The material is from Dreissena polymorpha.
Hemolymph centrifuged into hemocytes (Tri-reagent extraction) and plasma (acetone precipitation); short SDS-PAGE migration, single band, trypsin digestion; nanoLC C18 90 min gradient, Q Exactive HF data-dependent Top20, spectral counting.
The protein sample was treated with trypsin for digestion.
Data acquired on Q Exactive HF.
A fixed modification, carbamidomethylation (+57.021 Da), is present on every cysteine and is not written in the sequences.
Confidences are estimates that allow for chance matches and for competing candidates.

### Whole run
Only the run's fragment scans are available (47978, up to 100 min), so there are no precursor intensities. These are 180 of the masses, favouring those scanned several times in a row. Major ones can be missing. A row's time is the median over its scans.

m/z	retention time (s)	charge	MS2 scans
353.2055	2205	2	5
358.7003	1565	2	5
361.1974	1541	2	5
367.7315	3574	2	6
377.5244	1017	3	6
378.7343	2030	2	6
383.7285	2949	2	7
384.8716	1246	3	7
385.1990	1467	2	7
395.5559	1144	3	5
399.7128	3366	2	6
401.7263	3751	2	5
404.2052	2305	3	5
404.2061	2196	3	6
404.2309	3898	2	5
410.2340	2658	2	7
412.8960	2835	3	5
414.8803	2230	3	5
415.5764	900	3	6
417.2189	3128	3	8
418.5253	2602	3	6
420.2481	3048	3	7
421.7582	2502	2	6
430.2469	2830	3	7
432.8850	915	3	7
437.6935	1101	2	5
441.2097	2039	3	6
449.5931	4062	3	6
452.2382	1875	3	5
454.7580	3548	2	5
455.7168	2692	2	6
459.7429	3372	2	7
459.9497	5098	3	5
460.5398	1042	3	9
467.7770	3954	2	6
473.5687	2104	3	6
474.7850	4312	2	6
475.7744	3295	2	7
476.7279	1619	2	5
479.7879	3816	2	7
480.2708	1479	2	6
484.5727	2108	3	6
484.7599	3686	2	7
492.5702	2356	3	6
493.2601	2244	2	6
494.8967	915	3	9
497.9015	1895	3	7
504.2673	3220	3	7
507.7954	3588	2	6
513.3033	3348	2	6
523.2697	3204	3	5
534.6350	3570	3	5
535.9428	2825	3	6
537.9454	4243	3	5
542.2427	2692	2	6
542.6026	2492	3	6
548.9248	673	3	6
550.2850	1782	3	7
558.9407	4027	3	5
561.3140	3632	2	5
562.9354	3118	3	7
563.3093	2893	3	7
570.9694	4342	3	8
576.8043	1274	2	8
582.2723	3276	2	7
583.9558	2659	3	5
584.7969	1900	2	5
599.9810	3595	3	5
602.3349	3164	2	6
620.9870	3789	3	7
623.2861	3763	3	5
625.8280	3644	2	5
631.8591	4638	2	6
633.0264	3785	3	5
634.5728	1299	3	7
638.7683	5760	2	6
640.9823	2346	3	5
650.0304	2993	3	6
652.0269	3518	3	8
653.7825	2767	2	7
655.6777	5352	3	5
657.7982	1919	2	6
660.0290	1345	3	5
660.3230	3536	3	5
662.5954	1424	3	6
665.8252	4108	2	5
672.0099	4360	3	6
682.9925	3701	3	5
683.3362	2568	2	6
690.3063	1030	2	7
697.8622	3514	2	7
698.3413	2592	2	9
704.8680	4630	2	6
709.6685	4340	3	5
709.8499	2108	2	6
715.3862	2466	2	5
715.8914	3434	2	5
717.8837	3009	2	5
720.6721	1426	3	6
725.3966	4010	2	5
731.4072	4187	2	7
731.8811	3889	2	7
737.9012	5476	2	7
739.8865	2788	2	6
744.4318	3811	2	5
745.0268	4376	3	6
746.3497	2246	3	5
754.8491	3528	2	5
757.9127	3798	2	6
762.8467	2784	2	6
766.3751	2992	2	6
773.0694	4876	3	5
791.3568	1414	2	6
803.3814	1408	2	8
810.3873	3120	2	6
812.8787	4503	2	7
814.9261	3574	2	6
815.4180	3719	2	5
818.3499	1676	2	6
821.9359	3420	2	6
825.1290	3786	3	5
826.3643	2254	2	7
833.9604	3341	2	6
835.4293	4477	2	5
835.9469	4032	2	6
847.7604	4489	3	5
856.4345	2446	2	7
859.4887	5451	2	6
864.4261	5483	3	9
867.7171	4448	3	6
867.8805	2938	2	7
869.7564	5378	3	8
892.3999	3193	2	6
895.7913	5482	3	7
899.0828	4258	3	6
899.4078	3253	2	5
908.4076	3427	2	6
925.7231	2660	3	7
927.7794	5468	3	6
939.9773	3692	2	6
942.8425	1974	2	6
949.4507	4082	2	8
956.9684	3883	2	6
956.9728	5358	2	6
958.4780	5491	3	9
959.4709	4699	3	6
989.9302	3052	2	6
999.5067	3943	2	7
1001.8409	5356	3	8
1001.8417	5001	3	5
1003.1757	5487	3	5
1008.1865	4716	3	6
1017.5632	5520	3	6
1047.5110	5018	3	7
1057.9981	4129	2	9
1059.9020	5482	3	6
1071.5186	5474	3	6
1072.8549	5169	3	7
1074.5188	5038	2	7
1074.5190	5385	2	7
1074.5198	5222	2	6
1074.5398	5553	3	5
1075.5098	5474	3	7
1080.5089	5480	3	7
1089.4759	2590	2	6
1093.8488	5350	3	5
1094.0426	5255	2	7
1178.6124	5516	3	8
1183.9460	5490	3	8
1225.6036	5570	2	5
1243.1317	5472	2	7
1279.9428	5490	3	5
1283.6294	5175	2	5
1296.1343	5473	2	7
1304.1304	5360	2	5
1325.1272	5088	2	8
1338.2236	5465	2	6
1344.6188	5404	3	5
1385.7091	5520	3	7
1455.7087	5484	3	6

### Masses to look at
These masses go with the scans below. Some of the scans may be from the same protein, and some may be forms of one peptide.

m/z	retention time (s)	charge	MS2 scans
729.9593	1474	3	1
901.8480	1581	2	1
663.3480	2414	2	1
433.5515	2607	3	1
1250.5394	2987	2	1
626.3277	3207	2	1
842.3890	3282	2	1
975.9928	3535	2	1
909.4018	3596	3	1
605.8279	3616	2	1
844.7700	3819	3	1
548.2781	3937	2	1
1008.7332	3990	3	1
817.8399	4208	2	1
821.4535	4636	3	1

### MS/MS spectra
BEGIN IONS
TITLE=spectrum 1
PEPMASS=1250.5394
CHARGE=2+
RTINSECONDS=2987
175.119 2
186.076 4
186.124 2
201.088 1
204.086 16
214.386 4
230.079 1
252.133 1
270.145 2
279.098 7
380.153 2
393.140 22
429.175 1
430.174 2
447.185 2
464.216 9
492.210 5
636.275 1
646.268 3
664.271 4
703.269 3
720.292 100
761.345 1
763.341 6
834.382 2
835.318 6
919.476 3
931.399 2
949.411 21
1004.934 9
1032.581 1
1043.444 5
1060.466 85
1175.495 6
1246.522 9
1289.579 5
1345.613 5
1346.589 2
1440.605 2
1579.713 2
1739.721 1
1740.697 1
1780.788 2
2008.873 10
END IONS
Putative peptide: YDNVPATCSFVADPKDPQCCR
Match probability: 99%
Protein: Uncharacterized protein (DPMN_176532, A0A9D4E9N2)
Matched peaks: y1 175.119 | internal DN 230.079 | internal PAT-18 252.133 | internal PAT 270.145 | b2 279.098 | b3 393.140 | internal PATC 430.174 | a4 464.216 | b4 492.210 | y5-17 703.269 | y5 720.292 | b7 761.345 | y6 835.318 | y17(2+) 1004.934 | y8-17 1043.444 | y8 1060.466 | y9 1175.495 | y10 1246.522 | y11 1345.613 | b13 1440.605 | y13 1579.713 | y14 1739.721 | b16 1780.788 | y17 2008.873

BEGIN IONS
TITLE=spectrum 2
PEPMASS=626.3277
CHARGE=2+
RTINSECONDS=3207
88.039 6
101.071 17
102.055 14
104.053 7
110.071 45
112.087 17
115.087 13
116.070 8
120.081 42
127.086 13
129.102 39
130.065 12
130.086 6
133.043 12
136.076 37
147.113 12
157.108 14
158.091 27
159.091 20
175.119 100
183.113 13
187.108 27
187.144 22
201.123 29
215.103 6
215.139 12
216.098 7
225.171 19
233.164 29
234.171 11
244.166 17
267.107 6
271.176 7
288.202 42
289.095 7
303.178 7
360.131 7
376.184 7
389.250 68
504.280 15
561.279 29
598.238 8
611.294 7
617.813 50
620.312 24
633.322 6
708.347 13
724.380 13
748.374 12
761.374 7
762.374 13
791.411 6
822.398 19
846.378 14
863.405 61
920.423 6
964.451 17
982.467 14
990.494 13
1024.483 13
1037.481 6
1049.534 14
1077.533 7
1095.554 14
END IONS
Putative peptide: RLYWEDTLR
Match probability: 99%
Protein: Uncharacterized protein (DPMN_152285, A0A9D4FGY2)
Matched peaks: imm. D 88.039 | imm. E 102.055 | imm. R-17 112.087 | imm. Y 136.076 | y1-18 157.108 | y1-17 158.091 | imm. W 159.091 | y1 175.119 | internal TL-28 187.144 | internal TL 215.139 | y2-17 271.176 | y2 288.202 | y3 389.250 | y4 504.280 | p-17(2+) 617.813 | y5 633.322 | b5 748.374 | b6-17 846.378 | b6 863.405 | b7 964.451 | y7 982.467 | a8 1049.534 | b8 1077.533 | y8 1095.554

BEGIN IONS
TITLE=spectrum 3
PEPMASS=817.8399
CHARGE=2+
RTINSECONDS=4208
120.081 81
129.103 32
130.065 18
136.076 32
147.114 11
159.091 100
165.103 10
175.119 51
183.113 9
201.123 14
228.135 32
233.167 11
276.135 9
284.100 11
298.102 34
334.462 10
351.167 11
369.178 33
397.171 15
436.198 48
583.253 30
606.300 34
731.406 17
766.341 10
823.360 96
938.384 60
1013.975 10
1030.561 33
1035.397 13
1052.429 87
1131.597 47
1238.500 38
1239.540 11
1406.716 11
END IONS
Putative peptide: (pyro)-QGEVWNDGCGLTCR
Match probability: 99%
Protein: Uncharacterized protein (DPMN_176532, A0A9D4E9N2)
Matched peaks: imm. W 159.091 | y1 175.119 | b3 298.102 | a4 369.178 | b4 397.171 | y3 436.198 | b5 583.253 | y5 606.300 | y6 766.341 | y7 823.360 | y8 938.384 | y9-17 1035.397 | y9 1052.429 | y10 1238.500

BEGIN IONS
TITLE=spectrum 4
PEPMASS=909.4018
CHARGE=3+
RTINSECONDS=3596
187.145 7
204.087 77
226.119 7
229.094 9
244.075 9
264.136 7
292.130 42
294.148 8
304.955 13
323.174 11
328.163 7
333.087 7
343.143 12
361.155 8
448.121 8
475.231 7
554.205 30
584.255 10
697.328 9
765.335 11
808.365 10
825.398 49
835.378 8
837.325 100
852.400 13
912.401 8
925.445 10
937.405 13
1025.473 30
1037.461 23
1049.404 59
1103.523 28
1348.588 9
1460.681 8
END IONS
Putative peptide: CTVYTNIPPQCTLQPDPADSCCK isolated at M+1
Match probability: 60%
Other candidates: something unlisted 40%
Protein: Uncharacterized protein (DPMN_176532, A0A9D4E9N2), if the peptide is right
Matched peaks: b2-18 244.075 | internal PPQ 323.174 | b3-18 343.143 | b3 361.155 | y4 554.205 | internal PPQCT 584.255 | b7-17 835.378 | y7 837.325 | b7 852.400 | y16(2+) 937.405 | y9 1049.404

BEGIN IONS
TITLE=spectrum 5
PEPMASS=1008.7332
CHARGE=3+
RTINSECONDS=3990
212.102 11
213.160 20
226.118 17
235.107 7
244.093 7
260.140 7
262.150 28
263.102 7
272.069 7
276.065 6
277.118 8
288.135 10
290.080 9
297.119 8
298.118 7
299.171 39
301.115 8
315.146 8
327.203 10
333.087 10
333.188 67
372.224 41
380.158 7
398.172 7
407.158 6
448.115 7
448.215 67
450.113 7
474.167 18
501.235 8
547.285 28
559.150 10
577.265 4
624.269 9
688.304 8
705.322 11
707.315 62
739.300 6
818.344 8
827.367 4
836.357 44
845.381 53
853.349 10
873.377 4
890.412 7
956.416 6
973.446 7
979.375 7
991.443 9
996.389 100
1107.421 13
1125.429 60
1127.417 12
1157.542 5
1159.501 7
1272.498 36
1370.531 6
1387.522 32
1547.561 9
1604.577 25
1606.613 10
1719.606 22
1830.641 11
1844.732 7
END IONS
Putative peptide: GQIYDQGQTWQDGCDFECECVDASR
Match probability: 99%
Protein: Uncharacterized protein (DPMN_176532, A0A9D4E9N2)
Matched peaks: internal DF-28 235.107 | internal DQ 244.093 | internal TW-28 260.140 | y2 262.150 | internal DF 263.102 | internal EC-18 272.069 | internal CD 276.065 | internal FE 277.118 | internal TW 288.135 | internal EC 290.080 | b3 299.171 | internal DQG 301.115 | internal WQ 315.146 | internal DGC 333.087 | y3 333.188 | internal YDQ 407.158 | internal DGCD 448.115 | y4 448.215 | internal CEC 450.113 | y5 547.285 | b5 577.265 | b6 705.322 | y6 707.315 | y7-18 818.344 | y7 836.357 | b8-17 873.377 | b9-18 973.446 | b9 991.443 | y8 996.389 | y9-18 1107.421 | y9 1125.429 | y10 1272.498 | y11 1387.522 | y12 1547.561 | y13 1604.577 | y14 1719.606 | y15-17 1830.641

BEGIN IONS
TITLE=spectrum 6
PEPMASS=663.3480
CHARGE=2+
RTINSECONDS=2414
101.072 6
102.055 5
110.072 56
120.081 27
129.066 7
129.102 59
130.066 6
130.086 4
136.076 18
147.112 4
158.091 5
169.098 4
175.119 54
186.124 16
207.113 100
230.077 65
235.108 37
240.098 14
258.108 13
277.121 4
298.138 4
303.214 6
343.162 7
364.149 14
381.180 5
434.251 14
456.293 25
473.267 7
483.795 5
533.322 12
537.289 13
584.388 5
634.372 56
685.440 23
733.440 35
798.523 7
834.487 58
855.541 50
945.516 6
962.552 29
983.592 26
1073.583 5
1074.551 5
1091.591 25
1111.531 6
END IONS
Putative peptide: SFEQTVTVMKR
Match probability: 99%
Protein: SUEL-type lectin domain-containing protein (DPMN_096339, A0A9D4L9P8)
Matched peaks: imm. Q 101.072 | imm. E 102.055 | imm. F 120.081 | y1-17 158.091 | y1 175.119 | a2 207.113 | b2 235.108 | internal EQ-18 240.098 | internal EQ 258.108 | internal FE 277.121 | y2 303.214 | b3 364.149 | y3 434.251 | y8-17(2+) 473.267 | y4 533.322 | y9-18(2+) 537.289 | y5 634.372 | y6 733.440 | y7 834.487 | y8-17 945.516 | y8 962.552 | y9-18 1073.583 | y9-17 1074.551 | y9 1091.591

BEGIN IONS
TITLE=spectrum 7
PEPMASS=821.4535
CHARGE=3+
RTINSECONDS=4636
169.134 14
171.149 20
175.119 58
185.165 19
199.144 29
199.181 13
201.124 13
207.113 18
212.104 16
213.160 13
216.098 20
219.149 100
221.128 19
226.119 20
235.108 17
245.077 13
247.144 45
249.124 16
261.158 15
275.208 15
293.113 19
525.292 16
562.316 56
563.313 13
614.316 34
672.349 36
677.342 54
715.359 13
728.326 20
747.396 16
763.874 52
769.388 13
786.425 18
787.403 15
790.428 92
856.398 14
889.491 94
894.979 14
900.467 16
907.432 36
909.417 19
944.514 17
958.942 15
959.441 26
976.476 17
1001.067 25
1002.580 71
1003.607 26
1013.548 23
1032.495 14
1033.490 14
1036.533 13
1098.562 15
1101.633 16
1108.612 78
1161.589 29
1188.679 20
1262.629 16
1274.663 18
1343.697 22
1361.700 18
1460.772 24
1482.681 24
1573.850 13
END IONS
Putative peptide: FVSQLVSRDELSVLVLDQMKR
Match probability: 99%
Protein: SUEL-type lectin domain-containing protein (DPMN_096339, A0A9D4L9P8)
Matched peaks: y1 175.119 | internal LV-28 185.165 | internal LS 201.124 | internal LV 213.160 | internal SQ 216.098 | a2 219.149 | internal DE 245.077 | b2 247.144 | y4 562.316 | b12-18(2+) 672.349 | y5 677.342 | y6 790.428 | y7 889.491 | y15(2+) 894.979 | y16(2+) 944.514 | y17(2+) 1001.067 | y8 1002.580 | y9 1101.633 | y19(2+) 1108.612 | b10 1161.589 | y10 1188.679 | b11 1274.663 | b12-18 1343.697 | b12 1361.700 | b13 1460.772 | b14 1573.850

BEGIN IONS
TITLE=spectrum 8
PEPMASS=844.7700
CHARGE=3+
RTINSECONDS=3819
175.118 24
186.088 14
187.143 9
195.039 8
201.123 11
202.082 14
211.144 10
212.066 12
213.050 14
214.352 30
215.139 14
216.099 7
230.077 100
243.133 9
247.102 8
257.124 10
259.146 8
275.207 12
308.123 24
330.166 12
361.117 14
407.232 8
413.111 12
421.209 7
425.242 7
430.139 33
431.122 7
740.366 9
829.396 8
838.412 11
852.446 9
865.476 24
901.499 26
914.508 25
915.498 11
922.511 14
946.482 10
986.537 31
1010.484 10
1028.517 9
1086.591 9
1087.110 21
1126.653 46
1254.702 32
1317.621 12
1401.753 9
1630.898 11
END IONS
Putative peptide: DNMSIEIVTFQGAPKPSEEAIKK
Match probability: 90%
Protein: PPM-type phosphatase domain-containing protein (DPMN_093680, A0A9D4L4B5)
Matched peaks: internal QG 186.088 | internal SI 201.123 | a2 202.082 | b2-18 212.066 | b2-17 213.050 | internal IE-28 215.139 | b2 230.077 | internal IE 243.133 | internal QGA 257.124 | y2 275.207 | internal SIE 330.166 | b3 361.117 | b4-18 430.139 | b4-17 431.122 | y16(2+) 865.476 | y8 901.499 | y18(2+) 986.537 | y20(2+) 1086.591 | y10 1126.653 | y12 1254.702 | b12-18 1317.621

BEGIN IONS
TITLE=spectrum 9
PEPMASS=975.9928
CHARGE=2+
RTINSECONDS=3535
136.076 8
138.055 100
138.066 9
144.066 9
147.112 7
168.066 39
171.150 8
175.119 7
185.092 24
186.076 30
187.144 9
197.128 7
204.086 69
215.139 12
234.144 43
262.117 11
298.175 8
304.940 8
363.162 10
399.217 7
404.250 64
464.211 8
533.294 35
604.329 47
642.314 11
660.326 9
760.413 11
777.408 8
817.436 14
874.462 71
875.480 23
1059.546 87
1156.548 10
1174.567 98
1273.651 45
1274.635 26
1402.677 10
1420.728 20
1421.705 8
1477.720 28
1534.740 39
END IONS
Putative peptide: LTTTGGFVDGQGGGVAEGLSK
Match probability: 99%
Protein: Cellulase (DPMN_122766, A0A9D4GP50)
Matched peaks: y1 147.112 | a2 187.144 | b2-18 197.128 | b2 215.139 | y2 234.144 | internal GGF 262.117 | b3-18 298.175 | internal TGGF 363.162 | b4-18 399.217 | y4 404.250 | y5 533.294 | y6 604.329 | b7-18 660.326 | y8 760.413 | b8 777.408 | y9 817.436 | y10 874.462 | y12 1059.546 | y13-18 1156.548 | y13 1174.567 | y14 1273.651 | y15-18 1402.677 | y15 1420.728 | y16 1477.720 | y17 1534.740

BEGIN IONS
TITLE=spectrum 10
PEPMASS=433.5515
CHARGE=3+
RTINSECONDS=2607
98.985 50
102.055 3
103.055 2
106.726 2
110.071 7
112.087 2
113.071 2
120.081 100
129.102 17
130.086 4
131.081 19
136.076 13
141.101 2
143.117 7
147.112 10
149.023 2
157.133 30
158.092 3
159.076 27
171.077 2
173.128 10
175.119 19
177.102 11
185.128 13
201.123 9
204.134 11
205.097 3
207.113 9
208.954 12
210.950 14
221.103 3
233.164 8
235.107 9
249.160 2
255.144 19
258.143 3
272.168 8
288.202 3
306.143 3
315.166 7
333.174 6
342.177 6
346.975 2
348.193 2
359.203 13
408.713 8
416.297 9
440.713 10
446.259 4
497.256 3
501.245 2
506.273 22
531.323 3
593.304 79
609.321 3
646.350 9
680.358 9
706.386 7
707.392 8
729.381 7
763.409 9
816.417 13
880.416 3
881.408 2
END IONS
Putative peptide: TGFLSM(ox)DDKLR
Match probability: 99%
Protein: PPM-type phosphatase domain-containing protein (DPMN_093680, A0A9D4L4B5)
Matched peaks: imm. R-17 112.087 | imm. F 120.081 | a2 131.081 | y1-17 158.092 | b2 159.076 | y1 175.119 | y2 288.202 | b3 306.143 | y5-17(2+) 315.166 | internal FLS 348.193 | y7-64(2+) 408.713 | y3 416.297 | y7(2+) 440.713 | y8(2+) 497.256 | y4 531.323 | y5 646.350 | y7-64 816.417 | y7 880.416
Further peaks fit a co-eluting peptide: TGISFSPR [z=2] - y3 359.203 | y4 506.273 | y5 593.304 | y6 706.386 | y7 763.409

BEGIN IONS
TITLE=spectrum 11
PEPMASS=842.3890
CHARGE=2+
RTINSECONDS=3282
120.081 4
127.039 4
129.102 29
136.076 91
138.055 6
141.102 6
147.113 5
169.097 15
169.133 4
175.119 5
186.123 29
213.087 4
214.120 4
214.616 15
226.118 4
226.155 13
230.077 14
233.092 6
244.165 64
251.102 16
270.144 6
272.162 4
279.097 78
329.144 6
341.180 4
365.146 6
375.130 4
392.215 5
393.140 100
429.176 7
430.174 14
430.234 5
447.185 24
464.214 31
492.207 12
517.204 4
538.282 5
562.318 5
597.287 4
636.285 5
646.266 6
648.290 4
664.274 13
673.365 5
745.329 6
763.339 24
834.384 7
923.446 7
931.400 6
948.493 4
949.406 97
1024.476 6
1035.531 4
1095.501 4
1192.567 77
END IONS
Relative to scan 1, this peptide measures about 816.30 Da lighter. Recurring here: scan 1's b2, b3 and b4. Moved by the same mass: scan 1's y8 to 244.165 (y2 here), y17 to 1192.567 (y11 here).
Putative peptide: YDNVPATCSFVADPK
Match probability: 99%
Protein: Uncharacterized protein (DPMN_176532, A0A9D4E9N2)
Matched peaks: imm. F 120.081 | y1-18 129.102 | imm. Y 136.076 | internal PA-28 141.102 | y1 147.113 | internal PA 169.097 | internal NV-28 186.123 | internal DP 213.087 | internal NV 214.120 | y2-18 226.155 | internal DN 230.077 | y2 244.165 | a2 251.102 | internal PAT 270.144 | b2 279.097 | internal DNV 329.144 | y3-18 341.180 | a3 365.146 | b3-18 375.130 | b3 393.140 | internal PATC 430.174 | y4 430.234 | a4 464.214 | b4 492.207 | internal PATCS 517.204 | internal PATCSF 664.274 | y9 1024.476 | y10 1095.501 | y11 1192.567

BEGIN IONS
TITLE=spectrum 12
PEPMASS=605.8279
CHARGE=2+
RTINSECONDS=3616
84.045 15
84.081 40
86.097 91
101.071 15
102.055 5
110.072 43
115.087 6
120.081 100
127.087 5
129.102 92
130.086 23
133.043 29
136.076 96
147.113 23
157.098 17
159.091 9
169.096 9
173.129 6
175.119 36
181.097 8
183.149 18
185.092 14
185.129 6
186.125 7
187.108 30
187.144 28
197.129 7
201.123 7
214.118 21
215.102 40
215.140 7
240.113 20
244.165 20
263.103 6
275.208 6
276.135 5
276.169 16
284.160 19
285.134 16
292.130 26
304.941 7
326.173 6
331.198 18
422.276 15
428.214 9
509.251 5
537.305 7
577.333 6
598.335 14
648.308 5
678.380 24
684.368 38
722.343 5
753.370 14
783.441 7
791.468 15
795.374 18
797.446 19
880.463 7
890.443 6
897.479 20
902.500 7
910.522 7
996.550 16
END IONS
Putative peptide: AGYQITFVSPK
Match probability: 99%
Protein: DJ-1/PfpI domain-containing protein (DPMN_035396, A0A9D4M9L1)
Matched peaks: imm. Q-17 84.045 | imm. K-17 84.081 | imm. L/I 86.097 | a2 101.071 | imm. F 120.081 | y1-18 129.102 | y1-17 130.086 | imm. Y 136.076 | y1 147.113 | y2 244.165 | internal VSP 284.160 | b3 292.130 | y3 331.198 | y5 577.333 | y6 678.380 | y7 791.468 | b8 880.463 | y8-17 902.500

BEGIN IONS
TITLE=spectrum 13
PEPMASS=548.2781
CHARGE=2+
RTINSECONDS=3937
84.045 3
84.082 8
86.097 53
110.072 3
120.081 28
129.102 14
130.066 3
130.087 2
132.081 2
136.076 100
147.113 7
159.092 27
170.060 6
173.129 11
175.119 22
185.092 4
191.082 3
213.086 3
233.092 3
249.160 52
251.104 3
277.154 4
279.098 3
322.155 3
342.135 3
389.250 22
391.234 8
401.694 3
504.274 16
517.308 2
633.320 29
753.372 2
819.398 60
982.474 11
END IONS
Compared with scan 2, this peptide measures about 156.10 Da lighter. The peaks in common include that scan's y1, y3, y4 and y5.
Putative peptide: LYWEDTLR
Match probability: 99%
Protein: Uncharacterized protein (DPMN_152285, A0A9D4FGY2)
Matched peaks: imm. E-18 84.045 | imm. L/I 86.097 | imm. Y 136.076 | imm. W 159.092 | y1 175.119 | a2 249.160 | b2 277.154 | y3 389.250 | y6-17(2+) 401.694 | y4 504.274 | y5 633.320 | y6 819.398

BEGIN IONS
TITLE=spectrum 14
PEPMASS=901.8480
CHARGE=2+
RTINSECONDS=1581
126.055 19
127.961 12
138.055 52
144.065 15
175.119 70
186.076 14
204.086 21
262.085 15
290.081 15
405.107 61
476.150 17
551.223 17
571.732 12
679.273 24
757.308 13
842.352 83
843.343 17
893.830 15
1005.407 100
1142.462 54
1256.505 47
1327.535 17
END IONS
Putative peptide: CEDAANHYYQCTDR
Match probability: 99%
Protein: Uncharacterized protein (DPMN_176532, A0A9D4E9N2)
Matched peaks: y1 175.119 | a2 262.085 | b2 290.081 | b3 405.107 | b4 476.150 | y4 551.223 | y8(2+) 571.732 | y5 679.273 | y12(2+) 757.308 | y6 842.352 | y7 1005.407 | y8 1142.462 | y9 1256.505 | y10 1327.535

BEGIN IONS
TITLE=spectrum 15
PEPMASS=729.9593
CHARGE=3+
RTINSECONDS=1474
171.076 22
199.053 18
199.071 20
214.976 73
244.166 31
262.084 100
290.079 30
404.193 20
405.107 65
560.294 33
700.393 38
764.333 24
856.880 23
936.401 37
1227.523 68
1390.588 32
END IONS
Compared with scan 14, this peptide measures about 385.17 Da heavier. The peaks in common include that scan's b2 and b3. Shifted by that mass, divided by the ion's charge: that scan's y1 to 560.294 (y4 here), y4 to 936.401 (y7 here), y6 to 1227.523 (y9 here), y7 to 1390.588 (y10 here), y8(2+) to 764.333 (y11(2+) here).
Putative peptide: CEDAANHYYQCTDRCPK
Match probability: 99%
Protein: Uncharacterized protein (DPMN_176532, A0A9D4E9N2)
Matched peaks: y2 244.166 | a2 262.084 | b2 290.079 | y3 404.193 | b3 405.107 | y4 560.294 | y11(2+) 764.333 | y13(2+) 856.880 | y7 936.401 | y9 1227.523 | y10 1390.588

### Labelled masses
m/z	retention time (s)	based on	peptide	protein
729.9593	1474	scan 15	CEDAANHYYQCTDRCPK	Uncharacterized protein (A0A9D4E9N2)
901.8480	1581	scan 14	CEDAANHYYQCTDR	Uncharacterized protein (A0A9D4E9N2)
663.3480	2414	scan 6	SFEQTVTVMKR	SUEL-type lectin domain-containing protein (A0A9D4L9P8)
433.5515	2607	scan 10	TGFLSM(ox)DDKLR	PPM-type phosphatase domain-containing protein (A0A9D4L4B5)
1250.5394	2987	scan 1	YDNVPATCSFVADPKDPQCCR	Uncharacterized protein (A0A9D4E9N2)
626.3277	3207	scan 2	RLYWEDTLR	Uncharacterized protein (A0A9D4FGY2)
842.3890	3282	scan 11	YDNVPATCSFVADPK	Uncharacterized protein (A0A9D4E9N2)
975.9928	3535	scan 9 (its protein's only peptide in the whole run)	LTTTGGFVDGQGGGVAEGLSK	Cellulase (A0A9D4GP50) (rests on one peptide)
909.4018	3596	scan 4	CTVYTNIPPQCTLQPDPADSCCK isolated at M+1 (uncertain)	Uncharacterized protein (A0A9D4E9N2), if the peptide is right
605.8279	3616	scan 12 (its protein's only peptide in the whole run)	AGYQITFVSPK	DJ-1/PfpI domain-containing protein (A0A9D4M9L1) (rests on one peptide)
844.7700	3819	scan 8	DNMSIEIVTFQGAPKPSEEAIKK	PPM-type phosphatase domain-containing protein (A0A9D4L4B5)
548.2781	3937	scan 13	LYWEDTLR	Uncharacterized protein (A0A9D4FGY2)
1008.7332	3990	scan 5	GQIYDQGQTWQDGCDFECECVDASR	Uncharacterized protein (A0A9D4E9N2)
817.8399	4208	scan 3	(pyro)-QGEVWNDGCGLTCR	Uncharacterized protein (A0A9D4E9N2)
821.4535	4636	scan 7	FVSQLVSRDELSVLVLDQMKR	SUEL-type lectin domain-containing protein (A0A9D4L9P8)

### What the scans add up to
- Scans 1, 3, 5, 11, 14 and 15: 6 peptides of Uncharacterized protein (DPMN_176532, A0A9D4E9N2). These scans cover residues 1558-1609 and 1656-1680 of its 1687 residues. Scan 4 may belong here too.
- Scans 2 and 13: 2 peptides of Uncharacterized protein (DPMN_152285, A0A9D4FGY2). These scans cover residues 62-70 of its 273 residues.
- Scans 6 and 7: 2 peptides of SUEL-type lectin domain-containing protein (DPMN_096339, A0A9D4L9P8). These scans cover residues 176-186 and 201-221 of its 369 residues.
- Scans 8 and 10: 2 peptides of PPM-type phosphatase domain-containing protein (DPMN_093680, A0A9D4L4B5). These scans cover residues 108-118 and 286-308 of its 394 residues.